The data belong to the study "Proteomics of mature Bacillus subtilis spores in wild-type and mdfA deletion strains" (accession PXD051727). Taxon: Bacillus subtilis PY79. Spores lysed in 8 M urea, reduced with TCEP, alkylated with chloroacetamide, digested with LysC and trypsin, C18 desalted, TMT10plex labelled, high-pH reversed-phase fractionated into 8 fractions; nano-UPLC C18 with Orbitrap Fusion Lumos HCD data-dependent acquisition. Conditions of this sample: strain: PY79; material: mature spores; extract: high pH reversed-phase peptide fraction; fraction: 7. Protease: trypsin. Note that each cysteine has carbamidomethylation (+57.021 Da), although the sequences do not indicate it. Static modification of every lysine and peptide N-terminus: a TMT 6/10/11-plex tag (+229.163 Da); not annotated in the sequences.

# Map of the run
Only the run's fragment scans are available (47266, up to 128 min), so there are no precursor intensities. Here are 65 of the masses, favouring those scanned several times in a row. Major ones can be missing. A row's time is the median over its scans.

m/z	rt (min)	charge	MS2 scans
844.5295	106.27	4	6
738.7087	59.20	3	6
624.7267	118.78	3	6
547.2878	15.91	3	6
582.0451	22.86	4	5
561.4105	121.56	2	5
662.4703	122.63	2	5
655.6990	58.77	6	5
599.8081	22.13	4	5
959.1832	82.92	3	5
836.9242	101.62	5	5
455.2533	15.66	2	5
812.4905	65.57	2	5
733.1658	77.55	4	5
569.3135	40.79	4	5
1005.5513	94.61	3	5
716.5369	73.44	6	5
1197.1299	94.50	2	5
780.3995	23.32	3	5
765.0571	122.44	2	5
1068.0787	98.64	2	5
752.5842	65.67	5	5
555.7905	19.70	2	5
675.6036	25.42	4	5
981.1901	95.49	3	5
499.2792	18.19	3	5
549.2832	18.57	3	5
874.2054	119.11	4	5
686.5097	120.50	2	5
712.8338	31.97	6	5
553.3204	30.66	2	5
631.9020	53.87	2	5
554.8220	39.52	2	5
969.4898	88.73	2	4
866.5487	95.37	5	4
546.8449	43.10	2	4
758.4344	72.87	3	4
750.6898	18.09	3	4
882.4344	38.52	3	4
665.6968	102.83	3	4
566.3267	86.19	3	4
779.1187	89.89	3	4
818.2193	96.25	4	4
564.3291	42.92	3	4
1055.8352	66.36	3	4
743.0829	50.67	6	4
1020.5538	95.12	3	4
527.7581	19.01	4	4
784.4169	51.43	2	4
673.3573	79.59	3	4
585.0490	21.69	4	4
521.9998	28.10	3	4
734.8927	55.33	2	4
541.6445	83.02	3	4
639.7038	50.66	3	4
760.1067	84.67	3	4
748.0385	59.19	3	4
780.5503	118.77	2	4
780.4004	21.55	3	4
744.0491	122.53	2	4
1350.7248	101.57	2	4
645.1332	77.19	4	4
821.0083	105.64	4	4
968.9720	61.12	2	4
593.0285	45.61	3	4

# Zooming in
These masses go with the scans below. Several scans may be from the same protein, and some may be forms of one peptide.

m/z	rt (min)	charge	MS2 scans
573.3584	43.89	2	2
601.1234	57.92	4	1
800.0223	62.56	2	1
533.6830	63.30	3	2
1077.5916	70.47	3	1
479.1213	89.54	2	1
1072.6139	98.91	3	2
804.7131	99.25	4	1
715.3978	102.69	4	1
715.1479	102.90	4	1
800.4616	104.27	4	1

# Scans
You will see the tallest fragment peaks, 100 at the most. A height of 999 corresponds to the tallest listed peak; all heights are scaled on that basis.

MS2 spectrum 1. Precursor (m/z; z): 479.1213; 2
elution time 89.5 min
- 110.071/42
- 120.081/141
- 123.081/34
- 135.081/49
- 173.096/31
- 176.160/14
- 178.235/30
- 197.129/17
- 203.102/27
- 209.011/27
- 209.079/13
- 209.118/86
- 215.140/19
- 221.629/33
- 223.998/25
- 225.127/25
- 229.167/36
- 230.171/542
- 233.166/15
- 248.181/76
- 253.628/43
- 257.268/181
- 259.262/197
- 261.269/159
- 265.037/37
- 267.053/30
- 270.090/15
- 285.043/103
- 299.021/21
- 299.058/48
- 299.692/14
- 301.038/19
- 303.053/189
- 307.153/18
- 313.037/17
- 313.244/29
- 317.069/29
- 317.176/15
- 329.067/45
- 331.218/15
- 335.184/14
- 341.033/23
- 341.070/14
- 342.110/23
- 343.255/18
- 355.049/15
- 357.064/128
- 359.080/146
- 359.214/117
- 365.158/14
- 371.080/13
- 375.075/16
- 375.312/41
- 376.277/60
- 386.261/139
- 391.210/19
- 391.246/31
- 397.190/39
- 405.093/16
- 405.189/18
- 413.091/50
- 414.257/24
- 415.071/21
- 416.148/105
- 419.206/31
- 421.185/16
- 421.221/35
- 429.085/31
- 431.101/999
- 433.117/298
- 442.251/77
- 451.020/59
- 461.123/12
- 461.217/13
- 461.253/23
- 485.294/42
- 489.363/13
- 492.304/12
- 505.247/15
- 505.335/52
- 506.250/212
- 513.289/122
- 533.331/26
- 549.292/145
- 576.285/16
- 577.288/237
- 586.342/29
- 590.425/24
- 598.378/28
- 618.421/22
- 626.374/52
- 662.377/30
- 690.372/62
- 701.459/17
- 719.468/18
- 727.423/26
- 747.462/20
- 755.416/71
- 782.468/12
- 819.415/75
Fragment ions: no assignments
Call: unidentified

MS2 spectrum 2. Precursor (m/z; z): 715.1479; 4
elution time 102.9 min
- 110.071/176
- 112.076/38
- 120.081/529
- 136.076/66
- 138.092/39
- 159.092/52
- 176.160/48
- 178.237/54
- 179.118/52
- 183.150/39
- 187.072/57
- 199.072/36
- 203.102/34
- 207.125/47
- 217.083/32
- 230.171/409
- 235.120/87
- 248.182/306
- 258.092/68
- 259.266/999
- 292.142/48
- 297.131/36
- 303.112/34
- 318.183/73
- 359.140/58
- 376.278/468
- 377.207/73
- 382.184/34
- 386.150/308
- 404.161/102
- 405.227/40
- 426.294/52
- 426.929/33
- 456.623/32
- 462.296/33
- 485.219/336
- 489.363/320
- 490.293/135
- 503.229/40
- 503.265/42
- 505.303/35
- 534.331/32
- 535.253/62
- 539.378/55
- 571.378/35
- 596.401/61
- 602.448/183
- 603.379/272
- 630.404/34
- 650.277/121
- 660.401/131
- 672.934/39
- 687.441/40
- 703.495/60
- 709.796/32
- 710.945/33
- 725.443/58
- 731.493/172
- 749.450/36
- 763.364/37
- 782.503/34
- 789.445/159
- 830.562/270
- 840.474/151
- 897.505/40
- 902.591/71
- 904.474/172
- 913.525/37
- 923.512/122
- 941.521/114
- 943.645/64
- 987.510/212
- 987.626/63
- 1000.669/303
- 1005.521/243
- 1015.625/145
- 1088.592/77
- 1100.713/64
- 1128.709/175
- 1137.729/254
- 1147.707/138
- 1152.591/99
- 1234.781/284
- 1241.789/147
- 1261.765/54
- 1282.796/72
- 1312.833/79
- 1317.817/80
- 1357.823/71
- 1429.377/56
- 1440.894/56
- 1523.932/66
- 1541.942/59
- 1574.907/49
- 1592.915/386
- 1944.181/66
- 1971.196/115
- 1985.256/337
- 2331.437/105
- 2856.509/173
Fragment ions: y1 +K (376.28) | y2 +L (489.36) | y3 +L (602.45) | y4 +E (731.49) | y5 +V (830.56) | y6 +I (943.65) | y7 +G (1000.67) | y8 +H (1137.73) | y9 +P (1234.78) | y12 +PCT (1592.92) | b1 +M[Oxidation] (377.21) | b2 +L (490.29) | b3 +L (603.38) | b4 +G (660.40) | b5 +E (789.45) | b6 +D (904.47) | b7 +T (1005.52) | b8 +F (1152.59) | y10-H2O (1317.82) | y12-H2O (1574.91) | b2-CH4SO (426.29) | b3-CH4SO (539.38) | b4-CH4SO (596.40) | b5-CH4SO (725.44) | b6-CH4SO (840.47) | b7-CH4SO (941.52) | b7-H2O (987.51) | b8-CH4SO (1088.59) | a2 (462.30) | internal GE (187.07) | internal DT-H2O (199.07) | internal PH-CO (207.13) | internal DT (217.08) | internal PH (235.12) | internal PC (258.09) | internal PHG (292.14) | internal PCT (359.14) | internal PHGI (405.23) | internal PCTPHG (650.28) | immonium H (110.07) | immonium F (120.08) | whole tag (230.17)
Call: M[Oxidation]LLGEDTFLPCTPHGIVELLK
Conf.: 99%
Source protein: Bifunctional protein FolD (folD, P54382)

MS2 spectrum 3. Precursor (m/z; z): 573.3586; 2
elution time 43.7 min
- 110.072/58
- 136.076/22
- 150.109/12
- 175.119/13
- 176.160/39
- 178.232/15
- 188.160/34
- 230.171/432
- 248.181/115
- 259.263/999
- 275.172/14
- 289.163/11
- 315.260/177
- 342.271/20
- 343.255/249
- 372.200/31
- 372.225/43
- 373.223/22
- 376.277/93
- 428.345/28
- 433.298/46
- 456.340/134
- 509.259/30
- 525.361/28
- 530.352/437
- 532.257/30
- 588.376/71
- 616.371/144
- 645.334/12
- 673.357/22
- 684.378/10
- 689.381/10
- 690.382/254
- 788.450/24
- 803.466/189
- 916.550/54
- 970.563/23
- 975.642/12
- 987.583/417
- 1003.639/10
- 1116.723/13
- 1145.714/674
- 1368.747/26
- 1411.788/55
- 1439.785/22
Fragment ions: no assignments
Call: no confident match

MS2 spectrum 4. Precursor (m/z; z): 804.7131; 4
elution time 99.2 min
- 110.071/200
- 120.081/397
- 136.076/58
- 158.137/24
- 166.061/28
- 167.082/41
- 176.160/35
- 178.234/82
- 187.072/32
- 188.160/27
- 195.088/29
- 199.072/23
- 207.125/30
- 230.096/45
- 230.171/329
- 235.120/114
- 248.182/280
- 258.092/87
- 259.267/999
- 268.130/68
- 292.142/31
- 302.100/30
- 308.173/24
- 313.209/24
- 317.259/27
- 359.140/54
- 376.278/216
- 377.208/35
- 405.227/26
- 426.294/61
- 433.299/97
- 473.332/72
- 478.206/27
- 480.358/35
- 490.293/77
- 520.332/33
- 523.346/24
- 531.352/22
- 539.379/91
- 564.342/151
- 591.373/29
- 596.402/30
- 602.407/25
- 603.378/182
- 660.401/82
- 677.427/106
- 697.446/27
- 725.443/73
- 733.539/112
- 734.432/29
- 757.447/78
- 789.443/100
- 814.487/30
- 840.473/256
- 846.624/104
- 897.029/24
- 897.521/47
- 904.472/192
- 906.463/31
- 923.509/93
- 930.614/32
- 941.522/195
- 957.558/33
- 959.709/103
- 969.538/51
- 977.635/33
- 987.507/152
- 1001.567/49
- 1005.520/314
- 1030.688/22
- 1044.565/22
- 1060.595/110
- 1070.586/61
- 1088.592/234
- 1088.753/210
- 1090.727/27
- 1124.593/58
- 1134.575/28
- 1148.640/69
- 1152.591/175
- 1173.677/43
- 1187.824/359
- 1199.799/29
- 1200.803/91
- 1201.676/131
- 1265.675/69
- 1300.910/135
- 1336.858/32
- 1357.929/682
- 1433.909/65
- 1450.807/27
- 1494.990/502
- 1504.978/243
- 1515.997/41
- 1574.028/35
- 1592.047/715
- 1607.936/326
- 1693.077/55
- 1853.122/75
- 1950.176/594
Fragment ions: y1 +K (376.28) | y2 +K (733.54) | y3 +L (846.62) | y4 +L (959.71) | y4++ (480.36) | y5 +E (1088.75) | y6 +V (1187.82) | y7 +I (1300.91) | y8 +G (1357.93) | y9 +H (1494.99) | y10 +P (1592.05) | y10+++ (531.35) | y11 +T (1693.08) | y12 +C (1853.12) | y13 +P (1950.18) | b1 +M[Oxidation] (377.21) | b2 +L (490.29) | b3 +L (603.38) | b4 +G (660.40) | b5 +E (789.44) | b6 +D (904.47) | b7 +T (1005.52) | b8 +F (1152.59) | b9 +L (1265.68) | y10-H2O (1574.03) | b2-CH4SO (426.29) | b3-CH4SO (539.38) | b4-CH4SO (596.40) | b5-CH4SO (725.44) | b6-CH4SO (840.47) | b7-CH4SO (941.52) | b7-H2O (987.51) | b8-CH4SO (1088.59) | b8-H2O (1134.58) | b9-CH4SO (1201.68) | a8 (1124.59) | p++ (1607.94) | internal GE (187.07) | internal HG (195.09) | internal PH-CO (207.13) | internal PC-CO (230.10) | internal PH (235.12) | internal PC (258.09) | internal PHG (292.14) | internal GED (302.10) | internal HGI (308.17) | internal PCT (359.14) | internal PHGI (405.23) | immonium H (110.07) | immonium F (120.08) | whole tag (230.17)
Call: M[Oxidation]LLGEDTFLPCTPHGIVELLKK selected as M+1
Conf.: 99%
Source protein: Bifunctional protein FolD (folD, P54382)

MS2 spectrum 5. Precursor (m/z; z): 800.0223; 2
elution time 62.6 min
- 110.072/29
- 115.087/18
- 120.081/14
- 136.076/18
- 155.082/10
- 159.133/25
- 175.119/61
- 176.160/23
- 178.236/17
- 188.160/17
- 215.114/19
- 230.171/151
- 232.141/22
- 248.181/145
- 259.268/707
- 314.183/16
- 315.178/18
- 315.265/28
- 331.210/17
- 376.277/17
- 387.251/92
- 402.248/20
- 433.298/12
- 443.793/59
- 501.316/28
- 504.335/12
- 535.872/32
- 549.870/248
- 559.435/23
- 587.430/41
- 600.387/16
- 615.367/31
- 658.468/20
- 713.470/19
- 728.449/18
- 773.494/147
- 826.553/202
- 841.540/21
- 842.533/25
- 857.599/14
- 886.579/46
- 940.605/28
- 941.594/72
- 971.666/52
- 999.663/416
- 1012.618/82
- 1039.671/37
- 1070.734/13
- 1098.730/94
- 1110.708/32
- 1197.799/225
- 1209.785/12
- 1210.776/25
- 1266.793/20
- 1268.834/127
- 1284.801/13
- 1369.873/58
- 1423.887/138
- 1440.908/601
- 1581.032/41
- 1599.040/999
Fragment ions: y1 +R (175.12) | y2 +G (232.14) | y3 +V (331.21) | y4 +A (402.25) | y5 +V (501.32) | y6 +V (600.39) | y7 +L (713.47) | y8 +I (826.55) | y10 +AD (1012.62) | b1 +K (587.43) | b2 +A (658.47) | b3 +D (773.49) | b4 +I (886.58) | b5 +L (999.66) | b6 +V (1098.73) | b6++ (549.87) | b7 +V (1197.80) | b8 +A (1268.83) | y2-NH3 (215.11) | y3-NH3 (314.18) | a1 (559.44) | a5 (971.67) | a6 (1070.73) | p (1599.04) | whole tag (230.17)
Call: KADILVVAVGR
Conf.: 99%
Source protein: Bifunctional protein FolD (folD, P54382)

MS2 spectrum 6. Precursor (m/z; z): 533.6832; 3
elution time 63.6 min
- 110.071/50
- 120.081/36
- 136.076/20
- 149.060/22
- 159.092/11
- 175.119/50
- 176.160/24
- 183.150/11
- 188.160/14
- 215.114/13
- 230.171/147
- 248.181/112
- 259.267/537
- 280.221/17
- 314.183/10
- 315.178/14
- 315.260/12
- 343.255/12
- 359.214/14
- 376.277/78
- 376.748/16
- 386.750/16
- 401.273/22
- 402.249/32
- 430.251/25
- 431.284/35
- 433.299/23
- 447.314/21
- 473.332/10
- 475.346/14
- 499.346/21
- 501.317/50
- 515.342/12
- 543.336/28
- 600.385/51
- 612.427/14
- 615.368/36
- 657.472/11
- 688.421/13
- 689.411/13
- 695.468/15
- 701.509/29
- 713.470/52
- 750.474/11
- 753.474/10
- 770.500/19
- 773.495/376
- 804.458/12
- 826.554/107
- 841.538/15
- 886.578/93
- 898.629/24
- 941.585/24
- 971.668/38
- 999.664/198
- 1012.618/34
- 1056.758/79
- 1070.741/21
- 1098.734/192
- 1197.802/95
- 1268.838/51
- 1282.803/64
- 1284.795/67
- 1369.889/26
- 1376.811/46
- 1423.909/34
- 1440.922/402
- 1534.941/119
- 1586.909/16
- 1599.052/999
The same neutral mass as scan 5, at another charge. Shared peaks include scan 5's b8, y1, y4, y5, y6, y7, y8 and y10.
Fragment ions: y1 +R (175.12) | y4 +AVG (402.25) | y5 +V (501.32) | y6 +V (600.39) | y7 +L (713.47) | y8 +I (826.55) | y9 +D (941.59) | y10 +A (1012.62) | b3 +KAD (773.50) | b4 +I (886.58) | b5 +L (999.66) | b6 +V (1098.73) | b7 +V (1197.80) | b8 +A (1268.84) | y2-NH3 (215.11) | y3-NH3 (314.18) | a5 (971.67) | a6 (1070.74) | p (1599.05) | whole tag (230.17)
Call: KADILVVAVGR
Conf.: 99%
Source protein: Bifunctional protein FolD (folD, P54382)
Probably mixed in: VVAITGAASGLGK (3+), giving y1 (376.28) | y2 (433.30) | b3 (499.35) | b4 (612.43) | b6 (770.50) | b7 (841.54)

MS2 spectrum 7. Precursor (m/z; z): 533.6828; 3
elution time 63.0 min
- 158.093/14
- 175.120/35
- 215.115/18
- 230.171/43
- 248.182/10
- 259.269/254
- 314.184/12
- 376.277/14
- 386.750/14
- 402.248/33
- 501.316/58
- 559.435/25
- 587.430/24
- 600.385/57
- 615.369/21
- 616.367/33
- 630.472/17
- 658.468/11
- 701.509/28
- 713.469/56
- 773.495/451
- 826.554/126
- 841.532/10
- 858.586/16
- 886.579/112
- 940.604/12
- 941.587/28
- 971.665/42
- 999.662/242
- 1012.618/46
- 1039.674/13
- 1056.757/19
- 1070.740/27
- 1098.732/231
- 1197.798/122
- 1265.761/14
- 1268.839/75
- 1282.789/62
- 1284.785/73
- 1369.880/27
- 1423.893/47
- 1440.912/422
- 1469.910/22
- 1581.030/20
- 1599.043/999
The same precursor as scan 6. Recurring here: scan 6's y1, y4, y5, y6, y7, y8, y9 and y10.
Fragment ions: y1 +R (175.12) | y4 +AVG (402.25) | y5 +V (501.32) | y6 +V (600.39) | y7 +L (713.47) | y8 +I (826.55) | y9 +D (941.59) | y10 +A (1012.62) | b1 +K (587.43) | b2 +A (658.47) | b3 +D (773.50) | b4 +I (886.58) | b5 +L (999.66) | b6 +V (1098.73) | b7 +V (1197.80) | b8 +A (1268.84) | y1-NH3 (158.09) | y2-NH3 (215.12) | y3-NH3 (314.18) | a1 (559.44) | a2 (630.47) | a4 (858.59) | a5 (971.67) | a6 (1070.74) | p (1599.04) | whole tag (230.17)
Call: KADILVVAVGR
Conf.: 99%
Source protein: Bifunctional protein FolD (folD, P54382)

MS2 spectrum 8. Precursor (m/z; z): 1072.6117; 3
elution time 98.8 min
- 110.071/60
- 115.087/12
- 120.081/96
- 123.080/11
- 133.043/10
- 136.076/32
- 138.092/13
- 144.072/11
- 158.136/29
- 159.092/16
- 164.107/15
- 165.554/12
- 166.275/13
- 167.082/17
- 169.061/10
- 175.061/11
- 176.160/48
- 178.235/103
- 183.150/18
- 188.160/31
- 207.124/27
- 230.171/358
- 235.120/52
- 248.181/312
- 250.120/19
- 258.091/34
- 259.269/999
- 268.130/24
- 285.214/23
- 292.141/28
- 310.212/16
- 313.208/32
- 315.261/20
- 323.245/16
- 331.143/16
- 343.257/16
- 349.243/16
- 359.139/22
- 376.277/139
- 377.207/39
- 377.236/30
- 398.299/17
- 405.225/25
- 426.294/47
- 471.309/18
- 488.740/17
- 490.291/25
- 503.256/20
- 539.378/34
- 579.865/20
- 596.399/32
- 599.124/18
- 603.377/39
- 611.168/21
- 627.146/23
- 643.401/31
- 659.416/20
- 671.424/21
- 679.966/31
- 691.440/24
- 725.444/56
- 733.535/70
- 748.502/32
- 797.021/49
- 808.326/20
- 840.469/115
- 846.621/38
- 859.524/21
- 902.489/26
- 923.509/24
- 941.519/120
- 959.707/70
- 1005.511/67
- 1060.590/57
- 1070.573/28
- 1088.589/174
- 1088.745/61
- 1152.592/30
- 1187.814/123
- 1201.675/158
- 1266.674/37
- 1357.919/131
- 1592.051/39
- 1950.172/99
Fragment ions: y1 +K (376.28) | y2 +K (733.54) | y3 +L (846.62) | y4 +L (959.71) | y5 +E (1088.75) | y6 +V (1187.81) | y8 +GI (1357.92) | y10 +PH (1592.05) | y13 +PCT (1950.17) | b1 +M[Oxidation] (377.21) | b2 +L (490.29) | b3 +L (603.38) | b7 (1005.51) | b8 +F (1152.59) | b2-CH4SO (426.29) | b3-CH4SO (539.38) | b4-CH4SO (596.40) | b5-CH4SO (725.44) | b6-CH4SO (840.47) | b7-CH4SO (941.52) | b8-CH4SO (1088.59) | b9-CH4SO (1201.68) | internal PHG (292.14) | internal PCT (359.14) | internal PHGI (405.23) | immonium H (110.07) | immonium F (120.08) | immonium C(cam) (133.04) | whole tag (230.17)
Call: M[Oxidation]LLGEDTFLPCTPHGIVELLKK selected as M+1
Conf.: 99%
Source protein: Bifunctional protein FolD (folD, P54382)

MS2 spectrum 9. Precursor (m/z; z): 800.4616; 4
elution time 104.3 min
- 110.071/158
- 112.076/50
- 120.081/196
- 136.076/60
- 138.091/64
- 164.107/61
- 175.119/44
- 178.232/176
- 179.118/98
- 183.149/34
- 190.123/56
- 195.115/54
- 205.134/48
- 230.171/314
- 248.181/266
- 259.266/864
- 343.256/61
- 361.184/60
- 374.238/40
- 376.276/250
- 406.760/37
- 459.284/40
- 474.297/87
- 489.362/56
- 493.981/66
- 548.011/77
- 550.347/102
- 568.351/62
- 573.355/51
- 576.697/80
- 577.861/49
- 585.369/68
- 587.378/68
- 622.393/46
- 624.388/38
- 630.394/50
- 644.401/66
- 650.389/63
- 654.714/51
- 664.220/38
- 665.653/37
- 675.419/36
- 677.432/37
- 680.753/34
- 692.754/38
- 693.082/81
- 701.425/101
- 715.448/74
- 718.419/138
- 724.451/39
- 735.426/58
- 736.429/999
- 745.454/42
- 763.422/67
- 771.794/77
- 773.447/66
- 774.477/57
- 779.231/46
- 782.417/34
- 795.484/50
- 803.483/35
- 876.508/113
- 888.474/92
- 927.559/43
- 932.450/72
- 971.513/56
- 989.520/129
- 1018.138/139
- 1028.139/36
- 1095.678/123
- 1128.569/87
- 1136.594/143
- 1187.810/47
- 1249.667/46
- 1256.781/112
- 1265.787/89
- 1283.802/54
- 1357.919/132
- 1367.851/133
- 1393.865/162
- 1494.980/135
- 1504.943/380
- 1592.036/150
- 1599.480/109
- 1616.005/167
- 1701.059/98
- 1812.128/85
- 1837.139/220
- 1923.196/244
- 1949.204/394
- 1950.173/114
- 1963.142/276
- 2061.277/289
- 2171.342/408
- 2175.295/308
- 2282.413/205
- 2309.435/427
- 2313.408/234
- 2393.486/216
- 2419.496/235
Fragment ions: y1 +K (376.28) | y6 (1187.81) | y8 +GI (1357.92) | y9 +H (1494.98) | y10 +P (1592.04) | y13 +PCT (1950.17) | b2 +ML (474.30) | b3 +L (587.38) | b4 +G (644.40) | b5 +E (773.45) | b6 +D (888.47) | b7 +T (989.52) | b8 +F (1136.59) | b9 +L (1249.67) | b7-H2O (971.51) | a5 (745.45) | immonium H (110.07) | immonium F (120.08) | whole tag (230.17)
Call: MLLGEDTFLPCTPHGIVELLKK
Conf.: 98%
Source protein: Bifunctional protein FolD (folD, P54382)

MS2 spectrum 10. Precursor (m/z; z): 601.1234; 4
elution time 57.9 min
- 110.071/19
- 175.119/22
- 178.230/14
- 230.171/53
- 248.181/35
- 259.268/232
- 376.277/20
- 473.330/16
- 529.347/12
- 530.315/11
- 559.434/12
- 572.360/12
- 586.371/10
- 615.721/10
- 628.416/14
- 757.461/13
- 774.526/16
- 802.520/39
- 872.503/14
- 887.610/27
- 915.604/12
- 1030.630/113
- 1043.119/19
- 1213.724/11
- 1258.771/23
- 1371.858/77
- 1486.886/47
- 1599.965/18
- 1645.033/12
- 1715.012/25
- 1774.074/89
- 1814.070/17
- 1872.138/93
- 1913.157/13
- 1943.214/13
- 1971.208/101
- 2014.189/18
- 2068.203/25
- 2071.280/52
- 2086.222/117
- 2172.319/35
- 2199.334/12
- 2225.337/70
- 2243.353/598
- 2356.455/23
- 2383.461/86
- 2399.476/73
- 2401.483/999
Fragment ions: y1 +R (175.12) | y5 (529.35) | y6 +V (628.42) | y7 +E (757.46) | y9++ +GK (586.37) | y10 +S (1258.77) | y11 +L (1371.86) | y12 +D (1486.89) | y13 +I (1599.97) | b3 +KTN (802.52) | b4 +I (915.60) | b5 +D (1030.63) | b6++ +L (572.36) | b9 +SGK (1645.03) | b10 +E (1774.07) | b13 +VVV (2071.28) | b7-NH3 (1213.72) | a1 (559.43) | a3 (774.53) | a4 (887.61) | p (2401.48) | whole tag (230.17)
Call: KTNIDLSGKEVVVVGR
Conf.: 99%
Source protein: Bifunctional protein FolD (folD, P54382)

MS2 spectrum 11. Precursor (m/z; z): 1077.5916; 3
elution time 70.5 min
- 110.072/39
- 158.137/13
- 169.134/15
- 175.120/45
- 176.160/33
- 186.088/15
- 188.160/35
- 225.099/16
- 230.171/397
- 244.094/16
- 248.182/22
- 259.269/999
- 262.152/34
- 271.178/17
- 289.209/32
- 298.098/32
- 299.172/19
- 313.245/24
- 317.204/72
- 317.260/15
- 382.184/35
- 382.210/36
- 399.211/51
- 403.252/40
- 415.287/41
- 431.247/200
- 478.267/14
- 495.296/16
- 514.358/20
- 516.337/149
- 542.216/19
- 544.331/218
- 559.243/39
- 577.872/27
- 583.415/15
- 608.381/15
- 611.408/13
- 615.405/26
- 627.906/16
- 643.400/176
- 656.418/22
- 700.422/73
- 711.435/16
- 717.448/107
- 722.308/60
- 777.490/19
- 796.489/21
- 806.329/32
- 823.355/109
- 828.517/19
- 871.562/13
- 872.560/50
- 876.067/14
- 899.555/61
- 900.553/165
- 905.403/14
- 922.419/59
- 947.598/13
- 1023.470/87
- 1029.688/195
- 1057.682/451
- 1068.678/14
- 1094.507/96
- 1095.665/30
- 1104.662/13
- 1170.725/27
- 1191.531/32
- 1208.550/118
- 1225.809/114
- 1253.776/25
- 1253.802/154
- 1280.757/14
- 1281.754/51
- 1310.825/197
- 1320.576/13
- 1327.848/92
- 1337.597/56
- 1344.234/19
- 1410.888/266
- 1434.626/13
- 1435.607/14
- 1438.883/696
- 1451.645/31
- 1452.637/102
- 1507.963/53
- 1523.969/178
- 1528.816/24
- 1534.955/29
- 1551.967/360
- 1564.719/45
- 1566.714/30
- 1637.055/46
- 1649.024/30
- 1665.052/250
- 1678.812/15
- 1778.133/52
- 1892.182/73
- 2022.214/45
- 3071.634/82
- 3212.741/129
Fragment ions: y1 +R (175.12) | y2 +S (262.15) | y3 +H (399.21) | y4 +C (559.24) | y5 +Y (722.31) | y6 +T (823.36) | y7 +V (922.42) | y8 +T (1023.47) | y9 +A (1094.51) | y10 +N (1208.55) | y11 +E (1337.60) | y12 +N (1451.65) | y13 +L (1564.72) | b1 +S (317.20) | b2 +N (431.25) | b3 +I (544.33) | b4 +V (643.40) | b5 +G (700.42) | b6 +K (1057.68) | b7++ +P (577.87) | b8 +V (1253.80) | b9 +G (1310.83) | b10 +Q (1438.88) | b11 +L (1551.97) | b12 +L (1665.05) | b13 +L (1778.13) | b14 +N (1892.18) | y3-NH3 (382.18) | y4-NH3 (542.22) | y6-NH3 (806.33) | y7-NH3 (905.40) | y10-NH3 (1191.53) | y11-NH3 (1320.58) | b10-NH3++ (711.44) | a1 (289.21) | a2 (403.25) | a3 (516.34) | a4 (615.41) | a6 (1029.69) | a8 (1225.81) | a10 (1410.89) | a11 (1523.97) | a12 (1637.06) | internal GQ (186.09) | internal HS (225.10) | internal NE (244.09) | internal CH (298.10) | internal GQL (299.17) | internal PVGQ (382.21) | internal GK (415.29) | internal PVGQL (495.30) | internal VGK (514.36) | internal PVGQLL (608.38) | internal VGKP (611.41) | immonium H (110.07) | whole tag (230.17) | y12 isotope (1452.64)
Call: SNIVGKPVGQLLLNENATVTYCHSR selected as M+2
Conf.: 98%
Source protein: Bifunctional protein FolD (folD, P54382)

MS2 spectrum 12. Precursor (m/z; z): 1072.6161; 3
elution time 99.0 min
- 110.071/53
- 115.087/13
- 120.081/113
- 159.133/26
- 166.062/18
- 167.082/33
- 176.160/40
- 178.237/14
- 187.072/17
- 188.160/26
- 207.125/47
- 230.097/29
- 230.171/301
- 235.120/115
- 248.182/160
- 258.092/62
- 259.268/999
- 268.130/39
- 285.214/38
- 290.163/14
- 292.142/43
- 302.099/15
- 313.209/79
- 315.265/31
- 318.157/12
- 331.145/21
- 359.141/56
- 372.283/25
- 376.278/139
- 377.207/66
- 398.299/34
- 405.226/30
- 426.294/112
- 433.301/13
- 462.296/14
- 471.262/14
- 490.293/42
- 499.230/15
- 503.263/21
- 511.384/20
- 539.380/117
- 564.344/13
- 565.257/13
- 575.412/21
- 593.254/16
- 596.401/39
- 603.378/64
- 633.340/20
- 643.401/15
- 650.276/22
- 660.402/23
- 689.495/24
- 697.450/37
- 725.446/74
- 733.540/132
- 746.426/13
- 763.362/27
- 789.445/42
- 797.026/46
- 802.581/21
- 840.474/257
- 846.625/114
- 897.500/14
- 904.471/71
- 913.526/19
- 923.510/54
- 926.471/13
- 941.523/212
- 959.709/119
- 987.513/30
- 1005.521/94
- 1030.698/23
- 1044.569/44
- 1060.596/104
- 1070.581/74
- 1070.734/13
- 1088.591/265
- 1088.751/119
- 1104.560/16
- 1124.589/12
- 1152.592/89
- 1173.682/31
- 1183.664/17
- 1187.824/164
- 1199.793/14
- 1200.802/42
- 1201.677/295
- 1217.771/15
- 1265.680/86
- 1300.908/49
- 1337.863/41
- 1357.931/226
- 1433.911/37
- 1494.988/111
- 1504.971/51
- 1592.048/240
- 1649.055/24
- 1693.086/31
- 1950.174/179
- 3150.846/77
Fragment ions: y1 +K (376.28) | y2 +K (733.54) | y3 +L (846.63) | y4 +L (959.71) | y5 +E (1088.75) | y6 +V (1187.82) | y7 +I (1300.91) | y8 +G (1357.93) | y9 +H (1494.99) | y10 +P (1592.05) | y11 +T (1693.09) | y13 +PC (1950.17) | b1 +M[Oxidation] (377.21) | b2 +L (490.29) | b3 +L (603.38) | b4 +G (660.40) | b5 +E (789.45) | b6 +D (904.47) | b7 +T (1005.52) | b8 +F (1152.59) | b9 +L (1265.68) | y5-H2O (1070.73) | b2-CH4SO (426.29) | b3-CH4SO (539.38) | b4-CH4SO (596.40) | b5-CH4SO (725.45) | b6-CH4SO (840.47) | b7-CH4SO (941.52) | b7-H2O (987.51) | b8-CH4SO (1088.59) | b9-CH4SO (1201.68) | a2 (462.30) | a8 (1124.59) | internal PHG (292.14) | internal GED (302.10) | internal PCT (359.14) | internal PHGI (405.23) | internal PCTPH (593.25) | internal PHGIVE (633.34) | internal PCTPHG (650.28) | immonium H (110.07) | immonium F (120.08) | whole tag (230.17)
Call: M[Oxidation]LLGEDTFLPCTPHGIVELLKK selected as M+1
Conf.: 99%
Source protein: Bifunctional protein FolD (folD, P54382)

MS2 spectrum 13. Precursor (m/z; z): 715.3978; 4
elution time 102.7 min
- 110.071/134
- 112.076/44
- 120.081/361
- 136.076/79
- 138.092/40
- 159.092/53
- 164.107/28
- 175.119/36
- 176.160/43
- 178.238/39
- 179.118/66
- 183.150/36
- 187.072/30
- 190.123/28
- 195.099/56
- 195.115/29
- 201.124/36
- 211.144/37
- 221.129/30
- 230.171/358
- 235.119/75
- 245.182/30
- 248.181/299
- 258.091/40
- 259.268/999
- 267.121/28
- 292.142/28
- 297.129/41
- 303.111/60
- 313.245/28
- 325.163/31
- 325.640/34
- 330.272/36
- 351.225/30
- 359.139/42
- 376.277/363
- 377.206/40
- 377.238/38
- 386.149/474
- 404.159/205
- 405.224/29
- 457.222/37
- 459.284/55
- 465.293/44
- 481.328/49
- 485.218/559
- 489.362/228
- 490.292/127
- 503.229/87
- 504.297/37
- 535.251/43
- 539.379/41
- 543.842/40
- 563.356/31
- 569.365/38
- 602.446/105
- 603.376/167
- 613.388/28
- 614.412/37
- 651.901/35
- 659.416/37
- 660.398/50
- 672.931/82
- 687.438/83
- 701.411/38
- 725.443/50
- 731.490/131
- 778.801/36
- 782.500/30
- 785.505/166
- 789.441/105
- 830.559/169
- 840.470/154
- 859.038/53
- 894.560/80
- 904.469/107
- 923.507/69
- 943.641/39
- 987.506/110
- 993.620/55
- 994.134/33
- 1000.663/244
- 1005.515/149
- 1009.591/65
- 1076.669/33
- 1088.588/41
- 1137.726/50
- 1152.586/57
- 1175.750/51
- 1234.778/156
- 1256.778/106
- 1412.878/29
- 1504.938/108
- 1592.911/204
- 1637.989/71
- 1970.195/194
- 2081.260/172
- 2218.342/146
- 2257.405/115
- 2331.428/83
Fragment ions: y1 +K (376.28) | y2 +L (489.36) | y2++ (245.18) | y3 +L (602.45) | y4 +E (731.49) | y5 +V (830.56) | y6 +I (943.64) | y7 +G (1000.66) | y8 +H (1137.73) | y8++ (569.37) | y9 +P (1234.78) | y12 +PCT (1592.91) | b1 +M[Oxidation] (377.21) | b2 +L (490.29) | b3 +L (603.38) | b4 +G (660.40) | b5 +E (789.44) | b6 +D (904.47) | b7 +T (1005.52) | b8 +F (1152.59) | y10-H2O++ (659.42) | b3-CH4SO (539.38) | b5-CH4SO (725.44) | b6-CH4SO (840.47) | b7-H2O (987.51) | b8-CH4SO (1088.59) | internal PHG (292.14) | internal PCT (359.14) | internal PHGI (405.22) | internal PHGIV (504.30) | immonium H (110.07) | immonium F (120.08) | whole tag (230.17)
Call: M[Oxidation]LLGEDTFLPCTPHGIVELLK selected as M+1
Conf.: 99%
Source protein: Bifunctional protein FolD (folD, P54382)

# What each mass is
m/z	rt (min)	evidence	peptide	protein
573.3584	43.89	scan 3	unknown	-
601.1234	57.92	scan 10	KTNIDLSGKEVVVVGR	folD
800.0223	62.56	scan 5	KADILVVAVGR	folD
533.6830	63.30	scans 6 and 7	KADILVVAVGR	folD
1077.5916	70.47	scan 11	SNIVGKPVGQLLLNENATVTYCHSR selected as M+2	folD
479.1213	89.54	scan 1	unknown	-
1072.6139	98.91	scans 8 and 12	M[Oxidation]LLGEDTFLPCTPHGIVELLKK selected as M+1	folD
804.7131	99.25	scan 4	M[Oxidation]LLGEDTFLPCTPHGIVELLKK selected as M+1	folD
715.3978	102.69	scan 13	M[Oxidation]LLGEDTFLPCTPHGIVELLK selected as M+1	folD
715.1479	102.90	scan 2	M[Oxidation]LLGEDTFLPCTPHGIVELLK	folD
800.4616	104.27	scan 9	MLLGEDTFLPCTPHGIVELLKK	folD

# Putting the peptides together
- Scans 2, 4, 5, 6, 7, 8, 9, 10, 11, 12 and 13: 5 peptides of Bifunctional protein FolD (folD, P54382). These scans cover residues 130-191 and 201-211 of its 283 residues.